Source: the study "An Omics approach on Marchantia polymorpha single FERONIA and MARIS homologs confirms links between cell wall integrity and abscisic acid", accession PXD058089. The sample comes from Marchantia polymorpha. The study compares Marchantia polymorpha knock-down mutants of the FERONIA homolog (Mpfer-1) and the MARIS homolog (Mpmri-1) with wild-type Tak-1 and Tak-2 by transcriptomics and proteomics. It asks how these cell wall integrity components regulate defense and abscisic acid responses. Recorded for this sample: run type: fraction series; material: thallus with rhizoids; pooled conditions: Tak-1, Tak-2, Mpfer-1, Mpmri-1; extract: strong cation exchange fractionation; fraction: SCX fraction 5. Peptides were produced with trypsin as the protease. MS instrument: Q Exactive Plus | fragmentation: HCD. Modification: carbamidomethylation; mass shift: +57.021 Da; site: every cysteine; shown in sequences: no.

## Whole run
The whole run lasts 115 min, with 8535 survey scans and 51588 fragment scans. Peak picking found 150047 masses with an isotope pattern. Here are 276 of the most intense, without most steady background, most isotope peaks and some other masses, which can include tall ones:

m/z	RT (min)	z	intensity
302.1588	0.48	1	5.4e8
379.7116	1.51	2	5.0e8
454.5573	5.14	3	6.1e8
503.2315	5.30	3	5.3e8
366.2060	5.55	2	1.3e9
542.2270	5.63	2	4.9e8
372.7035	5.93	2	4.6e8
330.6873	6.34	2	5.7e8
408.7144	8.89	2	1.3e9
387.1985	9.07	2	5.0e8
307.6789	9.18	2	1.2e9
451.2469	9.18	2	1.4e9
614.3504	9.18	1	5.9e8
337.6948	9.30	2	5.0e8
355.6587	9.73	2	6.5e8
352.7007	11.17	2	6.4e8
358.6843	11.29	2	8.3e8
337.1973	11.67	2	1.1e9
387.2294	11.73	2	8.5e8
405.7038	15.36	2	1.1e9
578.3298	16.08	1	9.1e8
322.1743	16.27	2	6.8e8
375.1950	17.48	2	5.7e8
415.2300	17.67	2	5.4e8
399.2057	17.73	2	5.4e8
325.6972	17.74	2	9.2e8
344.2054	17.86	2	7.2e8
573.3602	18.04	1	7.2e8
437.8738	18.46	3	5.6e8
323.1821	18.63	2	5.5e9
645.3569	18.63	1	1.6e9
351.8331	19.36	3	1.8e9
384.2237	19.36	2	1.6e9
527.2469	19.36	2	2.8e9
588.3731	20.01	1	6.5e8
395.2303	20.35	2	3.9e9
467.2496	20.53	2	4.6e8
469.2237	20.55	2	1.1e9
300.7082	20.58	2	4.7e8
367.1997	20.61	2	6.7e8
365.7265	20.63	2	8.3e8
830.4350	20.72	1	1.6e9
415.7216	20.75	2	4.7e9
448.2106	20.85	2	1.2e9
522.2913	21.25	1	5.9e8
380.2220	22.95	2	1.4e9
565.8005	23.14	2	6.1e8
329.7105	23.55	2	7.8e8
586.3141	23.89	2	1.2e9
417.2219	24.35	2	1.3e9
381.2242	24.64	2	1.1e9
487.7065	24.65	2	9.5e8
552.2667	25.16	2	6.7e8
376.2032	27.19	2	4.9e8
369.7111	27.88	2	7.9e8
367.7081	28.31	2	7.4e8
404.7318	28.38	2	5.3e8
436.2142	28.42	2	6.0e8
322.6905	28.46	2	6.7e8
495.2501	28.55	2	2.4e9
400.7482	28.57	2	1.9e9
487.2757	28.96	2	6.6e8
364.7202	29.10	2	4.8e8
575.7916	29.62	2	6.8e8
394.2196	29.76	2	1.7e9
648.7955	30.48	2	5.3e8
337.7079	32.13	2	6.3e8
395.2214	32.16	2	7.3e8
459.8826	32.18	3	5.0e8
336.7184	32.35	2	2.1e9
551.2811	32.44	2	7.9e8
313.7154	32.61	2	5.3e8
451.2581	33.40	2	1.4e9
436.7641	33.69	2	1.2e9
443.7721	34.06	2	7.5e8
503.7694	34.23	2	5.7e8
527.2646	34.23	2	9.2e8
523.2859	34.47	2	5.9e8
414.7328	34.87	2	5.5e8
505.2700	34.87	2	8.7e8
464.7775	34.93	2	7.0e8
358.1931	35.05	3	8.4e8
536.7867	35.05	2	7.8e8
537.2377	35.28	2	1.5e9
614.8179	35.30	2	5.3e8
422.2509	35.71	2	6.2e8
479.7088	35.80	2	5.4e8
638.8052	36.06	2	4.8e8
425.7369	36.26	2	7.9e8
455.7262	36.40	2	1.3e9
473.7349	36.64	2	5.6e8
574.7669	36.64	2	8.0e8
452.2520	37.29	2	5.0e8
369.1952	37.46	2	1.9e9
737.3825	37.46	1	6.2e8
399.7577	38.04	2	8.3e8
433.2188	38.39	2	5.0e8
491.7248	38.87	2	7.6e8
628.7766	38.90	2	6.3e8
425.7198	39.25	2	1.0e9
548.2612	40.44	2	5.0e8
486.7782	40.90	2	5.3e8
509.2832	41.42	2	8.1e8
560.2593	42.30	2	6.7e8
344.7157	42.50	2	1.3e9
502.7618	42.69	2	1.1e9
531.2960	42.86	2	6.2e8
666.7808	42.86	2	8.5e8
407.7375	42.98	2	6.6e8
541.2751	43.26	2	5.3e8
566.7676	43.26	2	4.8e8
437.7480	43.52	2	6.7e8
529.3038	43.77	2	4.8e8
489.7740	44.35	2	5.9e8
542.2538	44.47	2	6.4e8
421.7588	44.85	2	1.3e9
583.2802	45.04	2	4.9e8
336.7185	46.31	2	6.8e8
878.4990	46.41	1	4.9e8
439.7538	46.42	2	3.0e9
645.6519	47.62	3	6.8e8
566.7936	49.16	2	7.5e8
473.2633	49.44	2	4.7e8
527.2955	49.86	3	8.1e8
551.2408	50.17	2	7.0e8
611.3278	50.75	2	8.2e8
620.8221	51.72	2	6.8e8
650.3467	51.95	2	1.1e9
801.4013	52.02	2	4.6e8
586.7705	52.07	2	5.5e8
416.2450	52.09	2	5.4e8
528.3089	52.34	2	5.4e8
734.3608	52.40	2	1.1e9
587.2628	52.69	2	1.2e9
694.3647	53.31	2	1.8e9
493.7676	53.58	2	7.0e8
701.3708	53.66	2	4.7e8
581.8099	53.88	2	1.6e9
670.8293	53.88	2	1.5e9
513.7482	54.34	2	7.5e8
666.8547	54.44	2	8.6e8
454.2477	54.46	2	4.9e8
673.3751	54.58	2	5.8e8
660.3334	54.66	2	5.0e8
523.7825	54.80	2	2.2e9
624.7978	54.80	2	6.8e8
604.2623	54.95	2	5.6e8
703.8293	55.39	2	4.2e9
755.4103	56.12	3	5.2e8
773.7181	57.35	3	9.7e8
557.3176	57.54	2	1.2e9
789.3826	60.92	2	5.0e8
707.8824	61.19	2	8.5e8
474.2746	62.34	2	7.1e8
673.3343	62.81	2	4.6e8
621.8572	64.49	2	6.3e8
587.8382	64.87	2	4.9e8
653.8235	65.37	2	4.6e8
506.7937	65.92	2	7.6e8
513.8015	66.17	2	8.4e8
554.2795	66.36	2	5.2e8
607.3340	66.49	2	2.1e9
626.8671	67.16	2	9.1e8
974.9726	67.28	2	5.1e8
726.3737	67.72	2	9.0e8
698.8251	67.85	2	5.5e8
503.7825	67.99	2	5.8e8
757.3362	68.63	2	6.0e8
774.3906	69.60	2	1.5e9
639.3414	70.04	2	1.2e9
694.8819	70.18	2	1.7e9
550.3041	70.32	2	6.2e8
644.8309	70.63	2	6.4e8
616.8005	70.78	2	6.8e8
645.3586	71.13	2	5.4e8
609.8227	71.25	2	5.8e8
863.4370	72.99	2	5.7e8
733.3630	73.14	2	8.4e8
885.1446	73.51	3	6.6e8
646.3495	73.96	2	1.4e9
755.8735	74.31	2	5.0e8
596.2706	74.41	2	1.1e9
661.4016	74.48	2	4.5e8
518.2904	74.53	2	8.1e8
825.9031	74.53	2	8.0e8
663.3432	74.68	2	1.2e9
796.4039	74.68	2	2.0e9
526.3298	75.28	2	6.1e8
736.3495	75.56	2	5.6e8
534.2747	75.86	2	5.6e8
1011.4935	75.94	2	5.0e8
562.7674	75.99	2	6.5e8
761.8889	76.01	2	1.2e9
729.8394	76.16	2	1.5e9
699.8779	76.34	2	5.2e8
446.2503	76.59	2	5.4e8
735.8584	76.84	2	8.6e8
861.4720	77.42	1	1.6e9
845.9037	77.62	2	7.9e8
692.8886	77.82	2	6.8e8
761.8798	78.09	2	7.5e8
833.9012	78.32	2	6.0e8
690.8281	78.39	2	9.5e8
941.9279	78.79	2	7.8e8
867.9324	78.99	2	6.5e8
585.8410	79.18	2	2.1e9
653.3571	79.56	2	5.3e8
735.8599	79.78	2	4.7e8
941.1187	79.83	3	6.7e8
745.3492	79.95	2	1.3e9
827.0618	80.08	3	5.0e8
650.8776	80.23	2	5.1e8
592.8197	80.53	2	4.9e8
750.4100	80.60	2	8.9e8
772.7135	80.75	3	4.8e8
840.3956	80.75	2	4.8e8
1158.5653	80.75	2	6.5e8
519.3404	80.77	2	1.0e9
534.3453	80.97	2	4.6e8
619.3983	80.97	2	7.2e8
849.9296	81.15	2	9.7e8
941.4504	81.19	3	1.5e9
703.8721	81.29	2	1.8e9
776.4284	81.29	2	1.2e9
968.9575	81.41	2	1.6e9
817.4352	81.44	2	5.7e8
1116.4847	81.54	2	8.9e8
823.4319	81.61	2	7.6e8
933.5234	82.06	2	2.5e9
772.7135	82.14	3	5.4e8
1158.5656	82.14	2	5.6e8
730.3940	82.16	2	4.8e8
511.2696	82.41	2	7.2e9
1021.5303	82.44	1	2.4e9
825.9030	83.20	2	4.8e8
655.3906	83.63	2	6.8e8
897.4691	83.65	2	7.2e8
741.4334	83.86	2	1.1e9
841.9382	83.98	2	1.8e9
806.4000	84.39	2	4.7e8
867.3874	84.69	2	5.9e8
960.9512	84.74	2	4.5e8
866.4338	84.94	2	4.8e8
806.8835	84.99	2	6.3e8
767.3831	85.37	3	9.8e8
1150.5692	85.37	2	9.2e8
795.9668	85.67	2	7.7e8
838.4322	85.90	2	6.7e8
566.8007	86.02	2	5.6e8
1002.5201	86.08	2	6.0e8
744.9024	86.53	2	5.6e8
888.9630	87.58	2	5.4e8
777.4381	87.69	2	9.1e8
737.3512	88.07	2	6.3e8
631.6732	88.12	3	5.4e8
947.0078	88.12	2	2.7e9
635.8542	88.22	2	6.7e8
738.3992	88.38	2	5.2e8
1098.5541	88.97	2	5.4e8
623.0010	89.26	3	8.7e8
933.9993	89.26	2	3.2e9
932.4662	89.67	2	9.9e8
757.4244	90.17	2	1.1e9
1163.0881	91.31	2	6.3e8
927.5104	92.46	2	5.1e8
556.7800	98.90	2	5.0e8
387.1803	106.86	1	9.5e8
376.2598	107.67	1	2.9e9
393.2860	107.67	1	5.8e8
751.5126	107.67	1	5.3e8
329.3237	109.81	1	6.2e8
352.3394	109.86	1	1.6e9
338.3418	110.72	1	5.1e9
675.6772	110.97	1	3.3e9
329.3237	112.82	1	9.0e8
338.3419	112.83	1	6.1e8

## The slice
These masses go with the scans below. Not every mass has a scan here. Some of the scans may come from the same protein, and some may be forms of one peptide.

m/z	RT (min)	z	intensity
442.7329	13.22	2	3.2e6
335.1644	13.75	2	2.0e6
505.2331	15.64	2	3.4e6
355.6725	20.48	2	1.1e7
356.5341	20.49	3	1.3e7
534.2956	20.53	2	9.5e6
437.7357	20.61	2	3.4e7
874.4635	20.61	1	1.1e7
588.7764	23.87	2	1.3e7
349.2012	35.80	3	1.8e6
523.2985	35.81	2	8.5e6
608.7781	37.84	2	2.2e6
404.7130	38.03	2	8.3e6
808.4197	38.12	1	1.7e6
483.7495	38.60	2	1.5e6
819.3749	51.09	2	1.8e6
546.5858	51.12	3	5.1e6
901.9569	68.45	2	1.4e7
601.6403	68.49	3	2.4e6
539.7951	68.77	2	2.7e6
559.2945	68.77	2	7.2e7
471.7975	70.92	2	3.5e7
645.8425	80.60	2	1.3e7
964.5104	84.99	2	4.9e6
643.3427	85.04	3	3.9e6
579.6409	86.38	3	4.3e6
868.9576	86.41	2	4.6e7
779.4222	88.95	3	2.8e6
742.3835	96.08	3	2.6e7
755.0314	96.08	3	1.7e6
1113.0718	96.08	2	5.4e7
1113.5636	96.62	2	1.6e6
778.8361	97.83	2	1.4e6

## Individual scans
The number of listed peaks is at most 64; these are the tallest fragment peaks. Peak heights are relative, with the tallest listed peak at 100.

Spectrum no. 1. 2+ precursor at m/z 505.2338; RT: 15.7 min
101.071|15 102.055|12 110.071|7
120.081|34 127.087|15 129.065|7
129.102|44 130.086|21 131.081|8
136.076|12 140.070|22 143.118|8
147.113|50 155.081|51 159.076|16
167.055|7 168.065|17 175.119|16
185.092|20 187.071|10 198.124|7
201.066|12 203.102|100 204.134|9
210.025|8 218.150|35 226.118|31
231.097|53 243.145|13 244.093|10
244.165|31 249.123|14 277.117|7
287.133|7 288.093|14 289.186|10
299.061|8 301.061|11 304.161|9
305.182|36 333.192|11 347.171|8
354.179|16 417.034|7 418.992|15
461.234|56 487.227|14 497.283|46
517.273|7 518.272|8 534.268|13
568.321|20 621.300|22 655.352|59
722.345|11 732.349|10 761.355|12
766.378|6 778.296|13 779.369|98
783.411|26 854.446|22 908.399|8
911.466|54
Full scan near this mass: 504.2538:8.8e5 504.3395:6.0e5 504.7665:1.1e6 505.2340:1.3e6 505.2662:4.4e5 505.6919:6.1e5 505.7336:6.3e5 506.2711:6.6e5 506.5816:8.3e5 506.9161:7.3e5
Top hit: TEGTSGGSWK
How sure: high, 99%
Not ruled out: nothing close
From: Pherophorin domain-containing protein (MARPO_0082s0019, A0A2R6WJX8)
Identified fragments: {"147.113": "y1+", "333.192": "y2+", "534.268": "y5+", "621.300": "y6+", "722.345": "y7+", "779.369": "y8+", "231.097": "b2+", "129.102": "y1-H2O+", "130.086": "y1-NH3+", "761.355": "y8-H2O+", "203.102": "a2+", "102.055": "immonium E"}

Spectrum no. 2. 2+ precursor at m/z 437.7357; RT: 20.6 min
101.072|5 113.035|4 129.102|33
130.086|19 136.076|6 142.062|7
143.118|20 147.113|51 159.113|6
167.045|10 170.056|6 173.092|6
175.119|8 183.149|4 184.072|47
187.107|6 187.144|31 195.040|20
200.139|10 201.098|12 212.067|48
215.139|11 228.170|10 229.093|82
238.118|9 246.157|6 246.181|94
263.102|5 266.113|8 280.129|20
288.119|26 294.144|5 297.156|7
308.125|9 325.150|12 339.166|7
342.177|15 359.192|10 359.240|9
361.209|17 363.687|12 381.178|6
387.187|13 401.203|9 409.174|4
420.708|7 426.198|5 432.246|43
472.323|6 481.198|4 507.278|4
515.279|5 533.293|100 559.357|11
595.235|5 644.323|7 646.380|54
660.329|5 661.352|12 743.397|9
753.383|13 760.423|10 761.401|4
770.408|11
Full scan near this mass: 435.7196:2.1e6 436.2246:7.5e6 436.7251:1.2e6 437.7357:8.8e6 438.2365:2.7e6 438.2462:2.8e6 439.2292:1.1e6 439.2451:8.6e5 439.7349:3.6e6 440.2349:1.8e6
Top hit: NNITADVK
How sure: high, 99%
Not ruled out: nothing close
From: Uncharacterized protein (Mp_1g19020, A0AAF6ARR4)
Identified fragments: {"147.113": "y1+", "246.181": "y2+", "361.209": "y3+", "432.246": "y4+", "533.293": "y5+", "646.380": "y6+", "760.423": "y7+", "229.093": "b2+", "342.177": "b3+", "129.102": "y1-H2O+", "130.086": "y1-NH3+", "228.170": "y2-H2O+", "515.279": "y5-H2O+", "743.397": "y7-NH3+", "212.067": "b2-NH3+", "325.150": "b3-NH3+", "426.198": "b4-NH3+", "201.098": "a2+", "173.092": "int(TA)", "187.144": "int(IT-CO)", "215.139": "int(IT)", "288.119": "int(TAD)", "387.187": "int(TADV)", "401.203": "int(ITAD)"}

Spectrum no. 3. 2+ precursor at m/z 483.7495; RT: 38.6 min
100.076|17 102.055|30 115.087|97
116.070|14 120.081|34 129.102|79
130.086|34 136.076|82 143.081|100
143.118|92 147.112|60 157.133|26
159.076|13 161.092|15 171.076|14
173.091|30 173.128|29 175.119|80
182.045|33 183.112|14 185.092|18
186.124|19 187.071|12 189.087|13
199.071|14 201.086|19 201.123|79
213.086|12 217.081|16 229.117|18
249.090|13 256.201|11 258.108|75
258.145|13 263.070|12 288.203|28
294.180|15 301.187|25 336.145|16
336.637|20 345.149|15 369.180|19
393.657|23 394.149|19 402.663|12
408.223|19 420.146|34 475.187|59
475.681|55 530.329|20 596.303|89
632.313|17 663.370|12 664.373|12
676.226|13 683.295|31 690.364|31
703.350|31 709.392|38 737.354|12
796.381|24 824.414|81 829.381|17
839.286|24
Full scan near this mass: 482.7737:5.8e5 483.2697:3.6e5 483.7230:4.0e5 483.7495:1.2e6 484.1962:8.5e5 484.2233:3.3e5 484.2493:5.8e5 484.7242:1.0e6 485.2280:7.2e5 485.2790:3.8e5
Top hit: AADISTNFK
How sure: high, 99%
Not ruled out: nothing close
From: Uncharacterized protein (Mp_1g19020, A0AAF6ARR4)
Identified fragments: {"147.112": "y1+", "294.180": "y2+", "408.223": "y3+", "596.303": "y5+", "709.392": "y6+", "824.414": "y7+", "143.081": "b2+", "258.108": "b3+", "129.102": "y1-H2O+", "130.086": "y1-NH3+", "115.087": "a2+", "120.081": "immonium F"}

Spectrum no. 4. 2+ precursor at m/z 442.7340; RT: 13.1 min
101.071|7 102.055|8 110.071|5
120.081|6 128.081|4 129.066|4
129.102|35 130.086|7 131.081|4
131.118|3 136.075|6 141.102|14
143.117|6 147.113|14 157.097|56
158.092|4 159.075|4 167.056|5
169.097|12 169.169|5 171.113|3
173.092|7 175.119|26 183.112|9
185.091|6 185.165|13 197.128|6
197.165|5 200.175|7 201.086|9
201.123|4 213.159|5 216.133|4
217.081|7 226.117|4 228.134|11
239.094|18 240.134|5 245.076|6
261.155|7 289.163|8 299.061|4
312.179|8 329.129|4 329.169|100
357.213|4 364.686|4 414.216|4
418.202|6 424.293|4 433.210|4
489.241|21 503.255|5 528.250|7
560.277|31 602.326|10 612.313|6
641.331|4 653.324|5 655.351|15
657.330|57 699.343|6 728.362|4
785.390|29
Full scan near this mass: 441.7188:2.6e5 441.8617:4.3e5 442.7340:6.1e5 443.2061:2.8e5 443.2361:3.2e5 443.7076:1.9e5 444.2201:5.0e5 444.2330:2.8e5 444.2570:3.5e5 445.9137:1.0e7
Top hit: VGAPAAENR
How sure: high, 99%
Not ruled out: nothing close
From: Uncharacterized protein (AXG93_1504s1400, A0A176VN02)
Identified fragments: {"175.119": "y1+", "289.163": "y2+", "418.202": "y3+", "489.241": "y4+", "560.277": "y5+", "657.330": "y6+", "329.169": "y6++", "728.362": "y7+", "364.686": "y7++", "785.390": "y8+", "157.097": "b2+", "228.134": "b3+", "158.092": "y1-NH3+", "129.102": "a2+", "101.071": "int(GA-CO)", "129.066": "int(GA)", "141.102": "int(AP-CO)", "169.097": "int(AP)", "173.092": "int(AE-CO)", "201.086": "int(AE)", "226.117": "int(GAP)", "240.134": "int(APA)", "102.055": "immonium E"}

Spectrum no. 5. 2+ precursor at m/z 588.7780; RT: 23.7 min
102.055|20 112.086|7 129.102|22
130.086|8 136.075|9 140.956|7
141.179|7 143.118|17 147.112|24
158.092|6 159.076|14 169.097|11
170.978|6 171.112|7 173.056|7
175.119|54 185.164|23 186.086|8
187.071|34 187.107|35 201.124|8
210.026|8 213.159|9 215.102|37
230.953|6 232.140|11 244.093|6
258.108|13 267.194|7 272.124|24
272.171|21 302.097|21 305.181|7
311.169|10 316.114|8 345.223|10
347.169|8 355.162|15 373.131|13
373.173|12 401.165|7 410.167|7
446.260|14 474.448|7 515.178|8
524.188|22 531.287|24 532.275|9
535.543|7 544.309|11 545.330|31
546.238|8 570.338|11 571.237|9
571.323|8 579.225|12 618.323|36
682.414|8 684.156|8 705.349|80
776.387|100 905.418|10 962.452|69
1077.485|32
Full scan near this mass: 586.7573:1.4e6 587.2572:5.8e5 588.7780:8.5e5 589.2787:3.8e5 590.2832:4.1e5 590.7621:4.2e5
Top hit: VDGEASSGEGLR
How sure: high, 99%
Not ruled out: nothing close
From: Uncharacterized protein (AXG93_1504s1400, A0A176VN02)
Identified fragments: {"175.119": "y1+", "345.223": "y3+", "531.287": "y5+", "618.323": "y6+", "705.349": "y7+", "776.387": "y8+", "962.452": "y10+", "1077.485": "y11+", "215.102": "b2+", "272.124": "b3+", "401.165": "b4+", "158.092": "y1-NH3+", "187.107": "a2+", "373.173": "a4+", "143.118": "int(GL-CO)", "159.076": "int(AS)", "171.112": "int(GL)", "173.056": "int(DG)", "187.071": "int(GE)", "244.093": "int(GEG)", "258.108": "int(GEA)", "302.097": "int(DGE)", "102.055": "immonium E", "112.086": "immonium R-NH3"}

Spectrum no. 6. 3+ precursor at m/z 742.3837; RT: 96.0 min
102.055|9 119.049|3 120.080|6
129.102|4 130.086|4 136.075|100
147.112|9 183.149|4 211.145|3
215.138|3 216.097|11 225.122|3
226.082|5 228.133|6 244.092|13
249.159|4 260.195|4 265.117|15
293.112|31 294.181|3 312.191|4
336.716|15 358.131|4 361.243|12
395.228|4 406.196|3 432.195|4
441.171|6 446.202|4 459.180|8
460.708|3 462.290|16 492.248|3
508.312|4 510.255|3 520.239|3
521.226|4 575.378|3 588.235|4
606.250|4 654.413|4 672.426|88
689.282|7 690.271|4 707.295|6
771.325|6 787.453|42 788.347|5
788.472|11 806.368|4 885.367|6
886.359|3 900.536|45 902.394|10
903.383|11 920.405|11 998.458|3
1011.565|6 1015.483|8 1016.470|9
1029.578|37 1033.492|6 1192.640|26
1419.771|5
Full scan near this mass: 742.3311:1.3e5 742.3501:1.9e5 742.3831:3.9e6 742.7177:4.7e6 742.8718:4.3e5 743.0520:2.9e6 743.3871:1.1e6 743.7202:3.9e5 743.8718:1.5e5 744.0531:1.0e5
Top hit: NENTFTVGGLYELDPLTTLK
How sure: high, 99%
Not ruled out: nothing close
From: Uncharacterized protein (Mp_1g19020, A0AAF6ARR4)
Identified fragments: {"147.112": "y1+", "260.195": "y2+", "361.243": "y3+", "462.290": "y4+", "575.378": "y5+", "672.426": "y6+", "336.716": "y6++", "787.453": "y7+", "900.536": "y8+", "1029.578": "y9+", "1192.640": "y10+", "1419.771": "y13+", "244.092": "b2+", "358.131": "b3+", "459.180": "b4+", "606.250": "b5+", "707.295": "b6+", "806.368": "b7+", "920.405": "b9+", "1033.492": "b10+", "129.102": "y1-H2O+", "130.086": "y1-NH3+", "654.413": "y6-H2O+", "1011.565": "y9-H2O+", "226.082": "b2-H2O+", "441.171": "b4-H2O+", "588.235": "b5-H2O+", "689.282": "b6-H2O+", "690.271": "b6-NH3+", "788.347": "b7-H2O+", "902.394": "b9-H2O+", "903.383": "b9-NH3+", "1015.483": "b10-H2O+", "1016.470": "b10-NH3+", "216.097": "a2+", "183.149": "int(PL-CO)", "211.145": "int(PL)", "215.138": "int(LT)", "228.133": "int(GGL)", "265.117": "int(YE-CO)", "293.112": "int(YE)", "294.181": "int(PLT-H2O)", "312.191": "int(PLT)", "406.196": "int(LYE)", "521.226": "int(YELD)", "102.055": "immonium E", "120.080": "immonium F", "136.075": "immonium Y"}

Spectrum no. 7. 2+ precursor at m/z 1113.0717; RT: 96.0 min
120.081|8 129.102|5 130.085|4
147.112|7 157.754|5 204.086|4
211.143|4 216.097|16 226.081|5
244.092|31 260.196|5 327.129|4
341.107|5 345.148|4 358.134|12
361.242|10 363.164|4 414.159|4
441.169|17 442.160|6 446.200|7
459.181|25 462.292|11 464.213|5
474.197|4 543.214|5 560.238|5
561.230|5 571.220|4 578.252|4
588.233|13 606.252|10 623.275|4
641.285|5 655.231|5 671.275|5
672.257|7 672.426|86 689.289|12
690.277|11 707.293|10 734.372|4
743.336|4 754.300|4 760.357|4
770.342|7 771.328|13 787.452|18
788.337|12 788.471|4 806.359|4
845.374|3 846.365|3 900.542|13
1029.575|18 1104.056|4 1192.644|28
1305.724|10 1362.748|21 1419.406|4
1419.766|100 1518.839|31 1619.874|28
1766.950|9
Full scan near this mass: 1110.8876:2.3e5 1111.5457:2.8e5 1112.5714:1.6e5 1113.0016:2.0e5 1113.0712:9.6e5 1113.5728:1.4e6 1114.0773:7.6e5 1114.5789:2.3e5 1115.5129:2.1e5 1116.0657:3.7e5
The same neutral mass as scan 6, at another charge and at about the same time. Shared peaks include scan 6's y3+, y4+, y6+, y7+, y8+, y9+, y10+ and y13+.
Top hit: NENTFTVGGLYELDPLTTLK
How sure: high, 99%
Not ruled out: nothing close
From: Uncharacterized protein (Mp_1g19020, A0AAF6ARR4)
Identified fragments: {"147.112": "y1+", "260.196": "y2+", "361.242": "y3+", "462.292": "y4+", "672.426": "y6+", "787.452": "y7+", "900.542": "y8+", "1029.575": "y9+", "1192.644": "y10+", "1305.724": "y11+", "1362.748": "y12+", "1419.766": "y13+", "1518.839": "y14+", "1619.874": "y15+", "1766.950": "y16+", "244.092": "b2+", "358.134": "b3+", "459.181": "b4+", "606.252": "b5+", "707.293": "b6+", "806.359": "b7+", "129.102": "y1-H2O+", "130.085": "y1-NH3+", "226.081": "b2-H2O+", "341.107": "b3-NH3+", "441.169": "b4-H2O+", "442.160": "b4-NH3+", "588.233": "b5-H2O+", "689.289": "b6-H2O+", "690.277": "b6-NH3+", "845.374": "b8-H2O+", "846.365": "b8-NH3+", "216.097": "a2+", "578.252": "a5+", "1104.056": "p-H2O++", "211.143": "int(PL)", "363.164": "int(NTF)", "464.213": "int(NTFT)", "120.081": "immonium F"}

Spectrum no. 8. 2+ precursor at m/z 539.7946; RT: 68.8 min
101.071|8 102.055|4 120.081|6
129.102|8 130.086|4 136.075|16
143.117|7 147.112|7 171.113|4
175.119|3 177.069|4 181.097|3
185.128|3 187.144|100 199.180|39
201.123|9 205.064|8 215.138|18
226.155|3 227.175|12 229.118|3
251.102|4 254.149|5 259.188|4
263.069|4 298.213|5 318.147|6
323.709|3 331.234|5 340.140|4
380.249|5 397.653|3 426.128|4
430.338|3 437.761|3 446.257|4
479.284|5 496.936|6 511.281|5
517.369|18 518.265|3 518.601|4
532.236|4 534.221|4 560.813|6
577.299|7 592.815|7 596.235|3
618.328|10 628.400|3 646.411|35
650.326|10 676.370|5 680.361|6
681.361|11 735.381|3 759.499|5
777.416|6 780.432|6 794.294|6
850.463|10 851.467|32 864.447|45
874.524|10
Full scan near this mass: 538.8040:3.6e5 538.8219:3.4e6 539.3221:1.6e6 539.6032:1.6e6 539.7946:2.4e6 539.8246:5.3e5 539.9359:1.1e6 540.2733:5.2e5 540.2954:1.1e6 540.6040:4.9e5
Top hit: TISTVMDLAK
How sure: high, 99%
Not ruled out: nothing close
From: Mitochondrial transcription termination factor family protein (AXG93_606s1100, A0A176VM76)
Identified fragments: {"147.112": "y1+", "331.234": "y3+", "446.257": "y4+", "577.299": "y5+", "676.370": "y6+", "777.416": "y7+", "864.447": "y8+", "215.138": "b2+", "129.102": "y1-H2O+", "130.086": "y1-NH3+", "201.123": "y2-NH3+", "187.144": "a2+"}

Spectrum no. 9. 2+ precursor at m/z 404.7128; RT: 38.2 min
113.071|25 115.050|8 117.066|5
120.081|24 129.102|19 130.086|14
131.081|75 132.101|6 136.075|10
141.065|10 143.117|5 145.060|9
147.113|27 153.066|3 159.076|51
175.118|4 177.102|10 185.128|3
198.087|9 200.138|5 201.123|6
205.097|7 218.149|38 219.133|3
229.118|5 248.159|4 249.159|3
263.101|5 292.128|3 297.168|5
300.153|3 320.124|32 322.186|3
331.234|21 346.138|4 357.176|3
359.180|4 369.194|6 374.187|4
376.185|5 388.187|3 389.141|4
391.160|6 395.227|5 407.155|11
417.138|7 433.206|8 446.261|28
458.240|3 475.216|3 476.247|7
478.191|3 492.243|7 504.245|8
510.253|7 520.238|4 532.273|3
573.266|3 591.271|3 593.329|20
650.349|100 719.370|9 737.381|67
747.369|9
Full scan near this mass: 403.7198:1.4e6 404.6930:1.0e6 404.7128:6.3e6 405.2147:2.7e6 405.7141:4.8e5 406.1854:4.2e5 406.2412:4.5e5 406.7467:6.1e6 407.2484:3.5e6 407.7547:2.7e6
Top hit: ASGFDLAK
How sure: high, 99%
Not ruled out: nothing close
From: Vitamin K epoxide reductase domain-containing protein (AXG93_4080s1110, A0A176VW90)
Identified fragments: {"147.113": "y1+", "218.149": "y2+", "331.234": "y3+", "446.261": "y4+", "593.329": "y5+", "297.168": "y5++", "650.349": "y6+", "737.381": "y7+", "369.194": "y7++", "159.076": "b2+", "478.191": "b5+", "591.271": "b6+", "129.102": "y1-H2O+", "130.086": "y1-NH3+", "200.138": "y2-H2O+", "201.123": "y2-NH3+", "719.370": "y7-H2O+", "141.065": "b2-H2O+", "198.087": "b3-H2O+", "573.266": "b6-H2O+", "131.081": "a2+", "117.066": "int(SG-CO)", "145.060": "int(SG)", "177.102": "int(GF-CO)", "185.128": "int(LA)", "205.097": "int(GF)", "229.118": "int(DL)", "263.101": "int(FD)", "292.128": "int(SGF)", "300.153": "int(DLA)", "320.124": "int(GFD)", "376.185": "int(FDL)", "407.155": "int(SGFD)", "433.206": "int(GFDL)", "120.081": "immonium F"}

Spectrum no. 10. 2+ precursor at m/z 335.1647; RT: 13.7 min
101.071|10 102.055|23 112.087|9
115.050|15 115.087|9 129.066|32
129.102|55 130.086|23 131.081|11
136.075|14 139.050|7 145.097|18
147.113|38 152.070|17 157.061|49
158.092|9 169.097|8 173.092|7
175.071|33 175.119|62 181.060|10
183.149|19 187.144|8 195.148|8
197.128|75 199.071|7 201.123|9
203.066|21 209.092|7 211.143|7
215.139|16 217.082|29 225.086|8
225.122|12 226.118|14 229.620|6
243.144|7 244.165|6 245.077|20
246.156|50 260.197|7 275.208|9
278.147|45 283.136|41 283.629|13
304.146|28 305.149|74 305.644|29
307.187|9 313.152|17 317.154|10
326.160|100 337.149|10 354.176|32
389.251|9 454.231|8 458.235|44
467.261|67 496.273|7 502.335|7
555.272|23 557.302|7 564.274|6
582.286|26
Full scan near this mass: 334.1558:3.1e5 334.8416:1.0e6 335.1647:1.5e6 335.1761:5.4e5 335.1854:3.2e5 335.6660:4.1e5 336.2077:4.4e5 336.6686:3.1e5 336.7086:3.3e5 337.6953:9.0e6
Top hit: no peptide assigned

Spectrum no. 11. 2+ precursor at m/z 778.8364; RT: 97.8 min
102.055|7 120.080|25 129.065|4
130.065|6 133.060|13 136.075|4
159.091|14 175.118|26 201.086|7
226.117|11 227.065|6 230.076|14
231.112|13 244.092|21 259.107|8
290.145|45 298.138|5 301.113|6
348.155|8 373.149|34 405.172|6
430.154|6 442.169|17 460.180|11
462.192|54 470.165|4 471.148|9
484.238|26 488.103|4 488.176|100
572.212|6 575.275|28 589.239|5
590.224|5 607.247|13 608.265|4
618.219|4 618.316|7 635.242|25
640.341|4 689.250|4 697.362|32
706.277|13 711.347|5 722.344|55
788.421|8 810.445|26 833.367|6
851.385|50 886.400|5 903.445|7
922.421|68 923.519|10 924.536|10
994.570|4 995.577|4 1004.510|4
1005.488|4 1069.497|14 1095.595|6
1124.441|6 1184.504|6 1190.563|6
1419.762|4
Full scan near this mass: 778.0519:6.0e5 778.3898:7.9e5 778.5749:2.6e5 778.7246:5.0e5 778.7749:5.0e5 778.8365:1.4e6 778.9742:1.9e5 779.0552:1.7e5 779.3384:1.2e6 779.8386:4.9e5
Top hit: (pyro)-QFNDFAEFLGDDR
How sure: high, 99%
Not ruled out: nothing close
From: PPIase cyclophilin-type domain-containing protein (Mp_7g05330, A0AAF6BWD2)
Identified fragments: {"175.118": "y1+", "290.145": "y2+", "405.172": "y3+", "462.192": "y4+", "575.275": "y5+", "722.344": "y6+", "851.385": "y7+", "922.421": "y8+", "1069.497": "y9+", "259.107": "b2+", "373.149": "b3+", "488.176": "b4+", "635.242": "b5+", "706.277": "b6+", "470.165": "b4-H2O+", "471.148": "b4-NH3+", "618.219": "b5-NH3+", "689.250": "b6-NH3+", "231.112": "a2+", "460.180": "a4+", "607.247": "a5+", "201.086": "int(AE)", "230.076": "int(ND)", "348.155": "int(FAE)", "102.055": "immonium E", "120.080": "immonium F"}

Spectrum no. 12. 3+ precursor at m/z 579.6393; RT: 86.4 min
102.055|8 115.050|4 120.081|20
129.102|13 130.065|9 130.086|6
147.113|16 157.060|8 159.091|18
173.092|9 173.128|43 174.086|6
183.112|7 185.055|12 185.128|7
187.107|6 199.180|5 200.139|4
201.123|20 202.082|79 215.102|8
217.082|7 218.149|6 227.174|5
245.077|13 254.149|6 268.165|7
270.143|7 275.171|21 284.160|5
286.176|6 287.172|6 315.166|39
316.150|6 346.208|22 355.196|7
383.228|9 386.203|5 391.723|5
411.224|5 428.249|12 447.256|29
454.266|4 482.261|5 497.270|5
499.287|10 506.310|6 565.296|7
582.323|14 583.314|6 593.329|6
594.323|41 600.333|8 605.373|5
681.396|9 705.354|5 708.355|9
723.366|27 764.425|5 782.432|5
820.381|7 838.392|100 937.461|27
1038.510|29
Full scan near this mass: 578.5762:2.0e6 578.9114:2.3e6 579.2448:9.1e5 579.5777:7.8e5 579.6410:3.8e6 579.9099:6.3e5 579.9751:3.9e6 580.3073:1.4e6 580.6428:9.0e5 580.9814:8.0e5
Top hit: SNILATVTVDEFTAGAK
How sure: high, 99%
Not ruled out: nothing close
From: Uncharacterized protein (Mp_1g19020, A0AAF6ARR4)
Identified fragments: {"147.113": "y1+", "218.149": "y2+", "275.171": "y3+", "346.208": "y4+", "447.256": "y5+", "594.323": "y6+", "723.366": "y7+", "838.392": "y8+", "937.461": "y9+", "1038.510": "y10+", "202.082": "b2+", "315.166": "b3+", "428.249": "b4+", "499.287": "b5+", "600.333": "b6+", "129.102": "y1-H2O+", "130.086": "y1-NH3+", "200.139": "y2-H2O+", "201.123": "y2-NH3+", "705.354": "y7-H2O+", "820.381": "y8-H2O+", "185.055": "b2-NH3+", "411.224": "b4-NH3+", "482.261": "b5-NH3+", "582.323": "b6-H2O+", "681.396": "b7-H2O+", "782.432": "b8-H2O+", "174.086": "a2+", "287.172": "a3+", "173.092": "int(AT)", "185.128": "int(LA)", "187.107": "int(VD-CO)", "199.180": "int(IL-CO)", "215.102": "int(VD)", "217.082": "int(DE-CO)", "227.174": "int(IL)", "245.077": "int(DE)", "268.165": "int(LAT-H2O)", "286.176": "int(LAT)", "316.150": "int(TVD)", "102.055": "immonium E", "120.081": "immonium F"}

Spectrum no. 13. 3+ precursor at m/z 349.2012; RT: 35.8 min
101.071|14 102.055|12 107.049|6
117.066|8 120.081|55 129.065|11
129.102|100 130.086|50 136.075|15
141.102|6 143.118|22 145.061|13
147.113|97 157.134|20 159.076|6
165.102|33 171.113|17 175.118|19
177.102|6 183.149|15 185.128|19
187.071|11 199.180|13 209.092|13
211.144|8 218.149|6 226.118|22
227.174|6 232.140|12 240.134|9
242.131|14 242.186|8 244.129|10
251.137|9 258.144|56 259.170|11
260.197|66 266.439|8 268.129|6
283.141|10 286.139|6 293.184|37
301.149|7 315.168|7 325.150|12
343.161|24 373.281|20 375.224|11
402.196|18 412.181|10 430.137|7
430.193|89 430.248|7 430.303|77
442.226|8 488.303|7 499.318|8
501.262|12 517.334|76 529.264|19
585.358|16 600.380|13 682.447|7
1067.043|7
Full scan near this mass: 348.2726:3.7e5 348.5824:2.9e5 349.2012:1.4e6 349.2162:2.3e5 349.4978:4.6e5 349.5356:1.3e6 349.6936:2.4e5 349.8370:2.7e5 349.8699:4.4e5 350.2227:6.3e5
Top hit: DKGEVSGLIK
How sure: high, 99%
Not ruled out: nothing close
From: PPIase cyclophilin-type domain-containing protein (Mp_7g05330, A0AAF6BWD2)
Identified fragments: {"147.113": "y1+", "260.197": "y2+", "373.281": "y3+", "430.303": "y4+", "517.334": "y5+", "259.170": "y5++", "244.129": "b2+", "301.149": "b3+", "430.193": "b4+", "529.264": "b5+", "129.102": "y1-H2O+", "130.086": "y1-NH3+", "242.186": "y2-H2O+", "499.318": "y5-H2O+", "226.118": "b2-H2O+", "283.141": "b3-H2O+", "412.181": "b4-H2O+", "402.196": "a4+", "117.066": "int(SG-CO)", "143.118": "int(GL-CO)", "145.061": "int(SG)", "159.076": "int(GE-CO)", "171.113": "int(GL)", "187.071": "int(GE)", "199.180": "int(LI-CO)", "227.174": "int(LI)", "240.134": "int(SGL-H2O)", "258.144": "int(SGL)", "268.129": "int(GEV-H2O)", "286.139": "int(GEV)", "315.168": "int(KGE)", "102.055": "immonium E"}

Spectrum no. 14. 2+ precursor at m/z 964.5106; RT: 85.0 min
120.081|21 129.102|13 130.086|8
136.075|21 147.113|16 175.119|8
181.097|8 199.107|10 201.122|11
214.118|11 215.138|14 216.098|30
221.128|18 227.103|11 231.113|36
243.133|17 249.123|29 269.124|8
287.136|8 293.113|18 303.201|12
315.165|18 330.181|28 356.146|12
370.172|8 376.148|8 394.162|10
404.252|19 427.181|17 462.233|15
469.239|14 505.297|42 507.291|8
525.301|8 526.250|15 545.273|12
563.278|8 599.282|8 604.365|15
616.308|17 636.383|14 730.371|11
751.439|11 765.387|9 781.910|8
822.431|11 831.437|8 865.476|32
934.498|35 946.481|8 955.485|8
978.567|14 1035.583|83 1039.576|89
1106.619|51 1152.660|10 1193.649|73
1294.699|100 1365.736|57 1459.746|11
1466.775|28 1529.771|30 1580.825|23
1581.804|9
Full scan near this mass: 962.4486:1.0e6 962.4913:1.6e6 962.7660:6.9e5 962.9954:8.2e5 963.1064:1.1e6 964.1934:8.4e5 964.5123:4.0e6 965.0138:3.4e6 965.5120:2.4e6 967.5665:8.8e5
Top hit: FTVNTATSAGLNFVTTGVK
How sure: high, 99%
Not ruled out: nothing close
From: Uncharacterized protein (Mp_1g19020, A0AAF6ARR4)
Identified fragments: {"147.113": "y1+", "303.201": "y3+", "404.252": "y4+", "505.297": "y5+", "604.365": "y6+", "751.439": "y7+", "865.476": "y8+", "978.567": "y9+", "1035.583": "y10+", "1106.619": "y11+", "1193.649": "y12+", "1294.699": "y13+", "1365.736": "y14+", "1466.775": "y15+", "1580.825": "y16+", "249.123": "b2+", "462.233": "b4+", "563.278": "b5+", "129.102": "y1-H2O+", "130.086": "y1-NH3+", "781.910": "y16-H2O++", "231.113": "b2-H2O+", "330.181": "b3-H2O+", "545.273": "b5-H2O+", "616.308": "b6-H2O+", "221.128": "a2+", "201.122": "int(TV)", "214.118": "int(VN)", "216.098": "int(NT)", "269.124": "int(NTA-H2O)", "287.136": "int(NTA)", "315.165": "int(TVN)", "120.081": "immonium F"}

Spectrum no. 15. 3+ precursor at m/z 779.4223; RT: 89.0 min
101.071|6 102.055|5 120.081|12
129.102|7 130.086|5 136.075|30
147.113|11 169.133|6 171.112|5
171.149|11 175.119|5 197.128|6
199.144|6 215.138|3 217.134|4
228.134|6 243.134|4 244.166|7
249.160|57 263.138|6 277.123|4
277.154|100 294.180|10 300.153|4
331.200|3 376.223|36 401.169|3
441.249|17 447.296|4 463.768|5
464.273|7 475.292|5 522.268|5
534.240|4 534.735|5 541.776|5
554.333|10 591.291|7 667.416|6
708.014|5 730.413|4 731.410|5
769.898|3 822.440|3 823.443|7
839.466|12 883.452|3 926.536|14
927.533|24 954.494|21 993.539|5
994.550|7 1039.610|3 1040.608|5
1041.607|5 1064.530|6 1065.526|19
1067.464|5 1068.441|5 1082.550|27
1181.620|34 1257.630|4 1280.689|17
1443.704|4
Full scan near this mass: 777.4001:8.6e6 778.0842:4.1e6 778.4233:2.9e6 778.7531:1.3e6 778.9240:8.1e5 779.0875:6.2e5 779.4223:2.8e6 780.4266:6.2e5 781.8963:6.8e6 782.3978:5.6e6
Top hit: unidentified

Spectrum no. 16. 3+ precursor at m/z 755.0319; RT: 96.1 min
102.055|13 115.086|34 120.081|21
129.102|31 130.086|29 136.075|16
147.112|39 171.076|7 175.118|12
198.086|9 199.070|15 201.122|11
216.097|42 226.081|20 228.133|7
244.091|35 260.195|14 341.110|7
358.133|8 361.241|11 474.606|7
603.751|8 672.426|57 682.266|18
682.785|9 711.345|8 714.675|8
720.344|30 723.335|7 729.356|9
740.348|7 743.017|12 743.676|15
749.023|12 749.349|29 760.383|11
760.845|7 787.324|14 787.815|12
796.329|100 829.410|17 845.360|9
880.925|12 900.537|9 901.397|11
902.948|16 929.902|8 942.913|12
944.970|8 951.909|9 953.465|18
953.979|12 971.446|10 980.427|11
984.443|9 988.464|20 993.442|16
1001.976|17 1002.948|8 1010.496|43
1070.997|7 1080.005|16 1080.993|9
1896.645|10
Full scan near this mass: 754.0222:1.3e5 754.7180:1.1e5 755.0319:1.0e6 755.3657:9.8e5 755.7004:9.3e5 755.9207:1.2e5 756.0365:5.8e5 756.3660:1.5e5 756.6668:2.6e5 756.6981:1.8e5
Compared with scan 6, this peptide measures about 37.94 Da heavier. The peaks in common include scan 6's b2+, b3+, y1+, y2+, y3+, y6+ and y8+.
Top hit: NENTFTVGGLYELDPLTTLK + a calcium ion in place of two protons (+37.947 Da) (site open)
How sure: fairly high, 90%
Not ruled out: nothing close
From: Uncharacterized protein (Mp_1g19020, A0AAF6ARR4)
Identified fragments: {"147.112": "y1+", "260.195": "y2+", "361.241": "y3+", "672.426": "y6+", "900.537": "y8+", "729.356": "y13++", "829.410": "y15++", "902.948": "y16++", "953.465": "y17++", "1010.496": "y18++", "244.091": "b2+", "358.133": "b3+", "129.102": "y1-H2O+", "130.086": "y1-NH3+", "720.344": "y13-H2O++", "944.970": "y17-NH3++", "1001.976": "y18-NH3++", "226.081": "b2-H2O+", "341.110": "b3-NH3+", "216.097": "a2+", "749.023": "p-H2O+++", "749.349": "p-NH3+++", "201.122": "int(TV)", "228.133": "int(GGL)", "102.055": "immonium E", "120.081": "immonium F", "136.075": "immonium Y"}

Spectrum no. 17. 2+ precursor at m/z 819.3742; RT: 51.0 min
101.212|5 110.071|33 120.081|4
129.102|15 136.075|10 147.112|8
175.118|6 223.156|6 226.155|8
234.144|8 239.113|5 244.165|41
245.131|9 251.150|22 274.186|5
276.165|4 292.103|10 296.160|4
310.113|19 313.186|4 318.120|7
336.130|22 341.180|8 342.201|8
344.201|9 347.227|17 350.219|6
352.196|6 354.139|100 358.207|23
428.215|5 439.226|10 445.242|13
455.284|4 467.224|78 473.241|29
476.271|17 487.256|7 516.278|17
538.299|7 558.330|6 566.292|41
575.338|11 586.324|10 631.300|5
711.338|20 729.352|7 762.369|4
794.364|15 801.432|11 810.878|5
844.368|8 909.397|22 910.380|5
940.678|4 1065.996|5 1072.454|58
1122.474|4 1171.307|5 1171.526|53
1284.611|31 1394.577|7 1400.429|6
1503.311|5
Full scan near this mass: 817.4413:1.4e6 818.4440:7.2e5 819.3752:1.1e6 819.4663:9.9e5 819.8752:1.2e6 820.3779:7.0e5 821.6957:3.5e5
Top hit: DTHLVYDYDASNPK
How sure: high, 99%
Not ruled out: nothing close
From: Phenol acid carboxylase (Mp_7g01590, A0AAF6BV34)
Identified fragments: {"147.112": "y1+", "244.165": "y2+", "358.207": "y3+", "445.242": "y4+", "516.278": "y5+", "631.300": "y6+", "794.364": "y7+", "909.397": "y8+", "1072.454": "y9+", "1171.526": "y10+", "1284.611": "y11+", "711.338": "y12++", "354.139": "b3+", "467.224": "b4+", "566.292": "b5+", "729.352": "b6+", "1122.474": "b9+", "1394.577": "b12+", "129.102": "y1-H2O+", "226.155": "y2-H2O+", "341.180": "y3-NH3+", "428.215": "y4-NH3+", "336.130": "b3-H2O+", "439.226": "a4+", "538.299": "a5+", "223.156": "int(HL-CO)", "239.113": "int(TH)", "251.150": "int(HL)", "350.219": "int(HLV)", "352.196": "int(THL)", "110.071": "immonium H", "136.075": "immonium Y"}

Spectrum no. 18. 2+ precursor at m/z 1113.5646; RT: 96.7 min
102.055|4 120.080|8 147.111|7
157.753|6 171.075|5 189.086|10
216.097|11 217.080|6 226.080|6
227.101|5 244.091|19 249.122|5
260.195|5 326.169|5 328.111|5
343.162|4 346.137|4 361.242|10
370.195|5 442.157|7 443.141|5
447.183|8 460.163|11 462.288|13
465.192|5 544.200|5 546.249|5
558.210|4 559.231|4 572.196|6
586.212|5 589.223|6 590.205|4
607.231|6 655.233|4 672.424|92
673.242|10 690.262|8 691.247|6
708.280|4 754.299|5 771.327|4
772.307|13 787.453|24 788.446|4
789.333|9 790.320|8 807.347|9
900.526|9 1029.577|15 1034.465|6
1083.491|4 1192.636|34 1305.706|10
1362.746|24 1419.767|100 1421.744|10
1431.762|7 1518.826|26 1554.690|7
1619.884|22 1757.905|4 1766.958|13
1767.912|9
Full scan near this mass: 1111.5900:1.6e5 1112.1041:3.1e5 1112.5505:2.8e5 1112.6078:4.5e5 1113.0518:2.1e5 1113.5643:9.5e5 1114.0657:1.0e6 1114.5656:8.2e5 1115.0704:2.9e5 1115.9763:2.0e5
Against scan 6, the neutral mass is about 0.99 Da heavier. Shared peaks include scan 6's y3+, y4+, y6+, y7+, y8+, y9+, y10+ and y13+. Moved by the same mass: scan 6's b4+ to 460.163, b5+ to 607.231, b6+ to 708.280, b7+ to 807.347, b10+ to 1034.465.
Top hit: NEN(deam)TFTVGGLYELDPLTTLK
How sure: fairly high, 95%
Not ruled out: nothing close
From: Uncharacterized protein (Mp_1g19020, A0AAF6ARR4)
Identified fragments: {"147.111": "y1+", "260.195": "y2+", "361.242": "y3+", "462.288": "y4+", "672.424": "y6+", "787.453": "y7+", "900.526": "y8+", "1029.577": "y9+", "1192.636": "y10+", "1305.706": "y11+", "1362.746": "y12+", "1419.767": "y13+", "1518.826": "y14+", "1619.884": "y15+", "1766.958": "y16+", "244.091": "b2+", "460.163": "b4+", "607.231": "b5+", "708.280": "b6+", "807.347": "b7+", "1034.465": "b10+", "1554.690": "b14+", "226.080": "b2-H2O+", "442.157": "b4-H2O+", "443.141": "b4-NH3+", "589.223": "b5-H2O+", "590.205": "b5-NH3+", "690.262": "b6-H2O+", "691.247": "b6-NH3+", "789.333": "b7-H2O+", "790.320": "b7-NH3+", "216.097": "a2+", "189.086": "int(N(deam)T-CO)", "217.080": "int(N(deam)T)", "249.122": "int(TF)", "326.169": "int(LDP)", "465.192": "int(N(deam)TFT)", "102.055": "immonium E", "120.080": "immonium F"}

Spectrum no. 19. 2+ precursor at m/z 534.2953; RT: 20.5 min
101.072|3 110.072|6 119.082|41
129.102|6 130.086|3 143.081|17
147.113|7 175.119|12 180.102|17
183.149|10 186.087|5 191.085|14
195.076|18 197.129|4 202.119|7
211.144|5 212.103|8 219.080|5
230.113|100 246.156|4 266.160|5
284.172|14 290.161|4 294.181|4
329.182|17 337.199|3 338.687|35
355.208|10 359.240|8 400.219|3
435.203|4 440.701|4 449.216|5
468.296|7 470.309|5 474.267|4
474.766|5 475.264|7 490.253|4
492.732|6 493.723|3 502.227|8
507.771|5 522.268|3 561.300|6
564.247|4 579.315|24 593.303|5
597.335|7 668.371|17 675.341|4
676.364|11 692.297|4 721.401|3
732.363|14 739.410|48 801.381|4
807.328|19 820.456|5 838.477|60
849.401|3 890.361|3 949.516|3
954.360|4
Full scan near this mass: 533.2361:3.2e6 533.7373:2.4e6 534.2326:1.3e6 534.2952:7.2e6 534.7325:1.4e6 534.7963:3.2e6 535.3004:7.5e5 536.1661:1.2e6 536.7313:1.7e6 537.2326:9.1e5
Top hit: TQVAAEIAHK
How sure: high, 99%
Not ruled out: nothing close
From: Uncharacterized protein (Mp_1g19020, A0AAF6ARR4)
Identified fragments: {"147.113": "y1+", "284.172": "y2+", "355.208": "y3+", "468.296": "y4+", "597.335": "y5+", "668.371": "y6+", "739.410": "y7+", "838.477": "y8+", "230.113": "b2+", "329.182": "b3+", "400.219": "b4+", "129.102": "y1-H2O+", "130.086": "y1-NH3+", "266.160": "y2-H2O+", "337.199": "y3-H2O+", "721.401": "y7-H2O+", "949.516": "y9-NH3+", "474.766": "y9-H2O++", "475.264": "y9-NH3++", "212.103": "b2-H2O+", "202.119": "a2+", "143.081": "int(AA)", "101.072": "immonium Q", "110.072": "immonium H"}
Further peaks fit a co-eluting peptide: LM(ox)DQEMER, 2+, precursor 534.23. Ions: y1+ 175.119, y3+ 435.203, y4+ 564.247, y6+ 807.328, y7+ 954.360

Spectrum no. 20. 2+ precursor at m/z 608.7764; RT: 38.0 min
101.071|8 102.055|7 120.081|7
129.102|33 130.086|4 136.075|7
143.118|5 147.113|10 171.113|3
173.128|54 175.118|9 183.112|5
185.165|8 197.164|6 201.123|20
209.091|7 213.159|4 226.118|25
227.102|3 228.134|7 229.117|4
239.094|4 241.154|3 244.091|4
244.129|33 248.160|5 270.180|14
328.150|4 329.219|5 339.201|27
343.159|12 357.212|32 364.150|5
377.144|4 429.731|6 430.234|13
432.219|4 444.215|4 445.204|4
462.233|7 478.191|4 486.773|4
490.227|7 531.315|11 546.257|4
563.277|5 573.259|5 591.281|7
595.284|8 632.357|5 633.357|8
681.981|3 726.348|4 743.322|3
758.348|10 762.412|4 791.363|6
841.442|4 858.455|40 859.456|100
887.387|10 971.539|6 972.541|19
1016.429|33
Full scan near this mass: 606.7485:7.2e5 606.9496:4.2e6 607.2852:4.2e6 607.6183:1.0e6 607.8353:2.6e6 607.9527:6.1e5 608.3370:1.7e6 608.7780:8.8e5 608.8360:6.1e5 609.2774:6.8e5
Top hit: TVEEYYQER
How sure: high, 99%
Not ruled out: nothing close
From: Alpha-mannosidase (AXG93_669s1110, A0A176WC57)
Identified fragments: {"175.118": "y1+", "432.219": "y3+", "595.284": "y4+", "758.348": "y5+", "887.387": "y6+", "1016.429": "y7+", "201.123": "b2+", "183.112": "b2-H2O+", "173.128": "a2+", "101.071": "immonium Q", "102.055": "immonium E", "136.075": "immonium Y"}

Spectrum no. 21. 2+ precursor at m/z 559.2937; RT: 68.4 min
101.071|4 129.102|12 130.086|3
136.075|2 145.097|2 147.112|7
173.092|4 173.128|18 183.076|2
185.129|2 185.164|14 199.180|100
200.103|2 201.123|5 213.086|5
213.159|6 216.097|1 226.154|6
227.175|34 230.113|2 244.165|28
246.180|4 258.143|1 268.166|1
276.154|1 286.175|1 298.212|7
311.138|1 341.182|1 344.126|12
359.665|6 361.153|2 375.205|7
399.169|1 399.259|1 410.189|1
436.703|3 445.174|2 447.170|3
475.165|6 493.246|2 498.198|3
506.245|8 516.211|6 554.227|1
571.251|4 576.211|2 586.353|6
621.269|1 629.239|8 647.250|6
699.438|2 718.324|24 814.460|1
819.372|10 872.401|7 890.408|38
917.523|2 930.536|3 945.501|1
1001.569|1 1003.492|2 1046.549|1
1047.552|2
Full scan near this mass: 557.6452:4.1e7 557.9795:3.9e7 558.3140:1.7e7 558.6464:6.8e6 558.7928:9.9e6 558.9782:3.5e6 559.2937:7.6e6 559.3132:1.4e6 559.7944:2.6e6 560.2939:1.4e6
Top hit: LIATPDMMPK with an M+1 precursor
How sure: fairly high, 90%
Not ruled out: nothing close
From: Ribosomal protein (Mp_1g07500, A0AAF6AMK8)
Identified fragments: {"147.112": "y1+", "244.165": "y2+", "375.205": "y3+", "506.245": "y4+", "621.269": "y5+", "311.138": "y5++", "718.324": "y6+", "359.665": "y6++", "819.372": "y7+", "410.189": "y7++", "890.408": "y8+", "1003.492": "y9+", "227.175": "b2+", "298.212": "b3+", "399.259": "b4+", "129.102": "y1-H2O+", "130.086": "y1-NH3+", "226.154": "y2-H2O+", "872.401": "y8-H2O+", "436.703": "y8-H2O++", "493.246": "y9-H2O++", "199.180": "a2+", "145.097": "int(AT-CO)", "173.092": "int(AT)", "185.129": "int(IA)", "213.086": "int(PD)", "268.166": "int(IAT-H2O)", "286.175": "int(IAT)", "344.126": "int(PDM)", "445.174": "int(TPDM)", "475.165": "int(PDMM)"}

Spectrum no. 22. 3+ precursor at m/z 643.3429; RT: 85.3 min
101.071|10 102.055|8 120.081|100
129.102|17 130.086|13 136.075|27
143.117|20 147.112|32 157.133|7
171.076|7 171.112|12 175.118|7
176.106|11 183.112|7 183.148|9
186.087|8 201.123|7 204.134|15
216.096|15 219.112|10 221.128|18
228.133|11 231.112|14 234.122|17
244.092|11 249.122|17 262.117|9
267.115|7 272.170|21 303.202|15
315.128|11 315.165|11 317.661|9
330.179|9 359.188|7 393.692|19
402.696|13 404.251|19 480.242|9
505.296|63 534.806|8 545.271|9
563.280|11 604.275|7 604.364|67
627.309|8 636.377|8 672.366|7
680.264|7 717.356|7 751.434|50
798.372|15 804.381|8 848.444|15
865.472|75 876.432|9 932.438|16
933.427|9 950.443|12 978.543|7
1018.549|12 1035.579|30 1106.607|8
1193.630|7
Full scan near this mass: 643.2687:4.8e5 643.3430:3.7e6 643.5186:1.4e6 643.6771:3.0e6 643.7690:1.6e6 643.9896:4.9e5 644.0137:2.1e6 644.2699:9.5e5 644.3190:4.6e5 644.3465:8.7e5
Same neutral mass as scan 14, at another charge and at about the same time. Shared peaks include that scan's y3+, y4+, y5+, y6+, y7+, y8+, y10+ and y11+.
Top hit: FTVNTATSAGLNFVTTGVK
How sure: high, 99%
Not ruled out: nothing close
From: Uncharacterized protein (Mp_1g19020, A0AAF6ARR4)
Identified fragments: {"147.112": "y1+", "303.202": "y3+", "404.251": "y4+", "505.296": "y5+", "604.364": "y6+", "751.434": "y7+", "865.472": "y8+", "1035.579": "y10+", "1106.607": "y11+", "249.122": "b2+", "563.280": "b5+", "950.443": "b10+", "129.102": "y1-H2O+", "130.086": "y1-NH3+", "848.444": "y8-NH3+", "1018.549": "y10-NH3+", "231.112": "b2-H2O+", "330.179": "b3-H2O+", "545.271": "b5-H2O+", "717.356": "b7-H2O+", "804.381": "b8-H2O+", "932.438": "b10-H2O+", "933.427": "b10-NH3+", "221.128": "a2+", "143.117": "int(GL-CO)", "171.112": "int(GL)", "183.112": "int(TV-H2O)", "201.123": "int(TV)", "216.096": "int(NT)", "228.133": "int(LN)", "234.122": "int(NF-CO)", "262.117": "int(NF)", "315.165": "int(TVN)", "359.188": "int(VTTG)", "120.081": "immonium F"}

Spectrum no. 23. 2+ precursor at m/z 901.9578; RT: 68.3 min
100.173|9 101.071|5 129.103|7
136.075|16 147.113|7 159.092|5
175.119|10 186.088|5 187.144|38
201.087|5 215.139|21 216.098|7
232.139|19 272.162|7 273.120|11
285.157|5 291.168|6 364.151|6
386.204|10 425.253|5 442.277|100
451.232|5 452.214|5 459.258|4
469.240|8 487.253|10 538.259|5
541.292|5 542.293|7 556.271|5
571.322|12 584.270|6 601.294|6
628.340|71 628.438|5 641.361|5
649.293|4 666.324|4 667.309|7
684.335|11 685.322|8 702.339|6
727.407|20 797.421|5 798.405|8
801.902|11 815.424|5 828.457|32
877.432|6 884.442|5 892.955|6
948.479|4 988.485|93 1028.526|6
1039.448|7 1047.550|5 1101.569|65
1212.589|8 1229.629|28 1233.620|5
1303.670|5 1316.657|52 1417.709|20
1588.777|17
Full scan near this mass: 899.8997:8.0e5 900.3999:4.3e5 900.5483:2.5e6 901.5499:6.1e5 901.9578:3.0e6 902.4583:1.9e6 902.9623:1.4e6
Top hit: TLGNTSQICTVGEPLGR
How sure: high, 99%
Not ruled out: nothing close
From: PPIase cyclophilin-type domain-containing protein (Mp_7g05330, A0AAF6BWD2)
Identified fragments: {"175.119": "y1+", "232.139": "y2+", "442.277": "y4+", "571.322": "y5+", "628.340": "y6+", "727.407": "y7+", "828.457": "y8+", "988.485": "y9+", "1101.569": "y10+", "1229.629": "y11+", "1316.657": "y12+", "1417.709": "y13+", "1588.777": "y15+", "215.139": "b2+", "272.162": "b3+", "386.204": "b4+", "487.253": "b5+", "702.339": "b7+", "815.424": "b8+", "425.253": "y4-NH3+", "1212.589": "y11-NH3+", "469.240": "b5-H2O+", "556.271": "b6-H2O+", "684.335": "b7-H2O+", "685.322": "b7-NH3+", "797.421": "b8-H2O+", "798.405": "b8-NH3+", "187.144": "a2+", "459.258": "a5+", "892.955": "p-H2O++", "216.098": "int(NT)", "273.120": "int(GNT)", "285.157": "int(LGN)", "101.071": "immonium Q"}

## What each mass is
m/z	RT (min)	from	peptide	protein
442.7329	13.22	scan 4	VGAPAAENR	Uncharacterized protein (A0A176VN02)
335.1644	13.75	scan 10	unknown	-
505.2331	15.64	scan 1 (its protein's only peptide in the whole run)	TEGTSGGSWK	Pherophorin domain-containing protein (A0A2R6WJX8) (rests on one peptide)
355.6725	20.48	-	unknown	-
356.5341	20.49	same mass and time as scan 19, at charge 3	TQVAAEIAHK	Uncharacterized protein (A0AAF6ARR4)
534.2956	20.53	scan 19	TQVAAEIAHK	Uncharacterized protein (A0AAF6ARR4)
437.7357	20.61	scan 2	NNITADVK	Uncharacterized protein (A0AAF6ARR4)
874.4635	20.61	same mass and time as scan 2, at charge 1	NNITADVK	Uncharacterized protein (A0AAF6ARR4)
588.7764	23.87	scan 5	VDGEASSGEGLR	Uncharacterized protein (A0A176VN02)
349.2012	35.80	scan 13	DKGEVSGLIK	PPIase cyclophilin-type domain-containing protein (A0AAF6BWD2)
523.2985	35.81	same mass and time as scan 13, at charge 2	DKGEVSGLIK	PPIase cyclophilin-type domain-containing protein (A0AAF6BWD2)
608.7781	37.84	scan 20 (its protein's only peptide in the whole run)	TVEEYYQER	Alpha-mannosidase (A0A176WC57) (rests on one peptide)
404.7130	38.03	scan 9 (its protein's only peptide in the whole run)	ASGFDLAK	Vitamin K epoxide reductase domain-containing protein (A0A176VW90) (rests on one peptide)
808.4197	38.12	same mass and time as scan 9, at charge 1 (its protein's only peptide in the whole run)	ASGFDLAK	Vitamin K epoxide reductase domain-containing protein (A0A176VW90) (rests on one peptide)
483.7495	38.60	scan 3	AADISTNFK	Uncharacterized protein (A0AAF6ARR4)
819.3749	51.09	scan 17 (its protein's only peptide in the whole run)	DTHLVYDYDASNPK	Phenol acid carboxylase (A0AAF6BV34) (rests on one peptide)
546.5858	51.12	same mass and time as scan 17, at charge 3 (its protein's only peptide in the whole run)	DTHLVYDYDASNPK	Phenol acid carboxylase (A0AAF6BV34) (rests on one peptide)
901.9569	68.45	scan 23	TLGNTSQICTVGEPLGR	PPIase cyclophilin-type domain-containing protein (A0AAF6BWD2)
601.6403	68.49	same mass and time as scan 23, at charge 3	TLGNTSQICTVGEPLGR	PPIase cyclophilin-type domain-containing protein (A0AAF6BWD2)
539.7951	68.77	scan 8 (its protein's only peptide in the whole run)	TISTVMDLAK	Mitochondrial transcription termination factor family protein (A0A176VM76) (rests on one peptide)
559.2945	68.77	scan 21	LIATPDMMPK with an M+1 precursor	Ribosomal protein (A0AAF6AMK8)
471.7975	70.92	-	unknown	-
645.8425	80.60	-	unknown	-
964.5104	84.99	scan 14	FTVNTATSAGLNFVTTGVK	Uncharacterized protein (A0AAF6ARR4)
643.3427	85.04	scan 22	FTVNTATSAGLNFVTTGVK	Uncharacterized protein (A0AAF6ARR4)
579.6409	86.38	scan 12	SNILATVTVDEFTAGAK	Uncharacterized protein (A0AAF6ARR4)
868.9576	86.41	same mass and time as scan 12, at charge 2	SNILATVTVDEFTAGAK	Uncharacterized protein (A0AAF6ARR4)
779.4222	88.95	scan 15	unknown	-
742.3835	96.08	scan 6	NENTFTVGGLYELDPLTTLK	Uncharacterized protein (A0AAF6ARR4)
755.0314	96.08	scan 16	NENTFTVGGLYELDPLTTLK + a calcium ion in place of two protons (+37.947 Da) (site open)	Uncharacterized protein (A0AAF6ARR4)
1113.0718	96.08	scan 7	NENTFTVGGLYELDPLTTLK	Uncharacterized protein (A0AAF6ARR4)
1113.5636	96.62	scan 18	NEN(deam)TFTVGGLYELDPLTTLK	Uncharacterized protein (A0AAF6ARR4)
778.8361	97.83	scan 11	(pyro)-QFNDFAEFLGDDR	PPIase cyclophilin-type domain-containing protein (A0AAF6BWD2)

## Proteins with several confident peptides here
- Scans 2, 3, 6, 7, 12, 14, 16, 18, 19 and 22: 6 peptides of Uncharacterized protein (Mp_1g19020, A0AAF6ARR4). These scans cover residues 29-47, 53-61, 63-70, 75-91, 196-205 and 209-228 of its 276 residues.
- Scans 4 and 5: 2 peptides of Uncharacterized protein (AXG93_1504s1400, A0A176VN02). These scans cover residues 2-13 and 327-335 of its 399 residues.
- Scans 11, 13 and 23: 3 peptides of PPIase cyclophilin-type domain-containing protein (Mp_7g05330, A0AAF6BWD2). These scans cover residues 141-157, 209-218 and 311-323 of its 358 residues.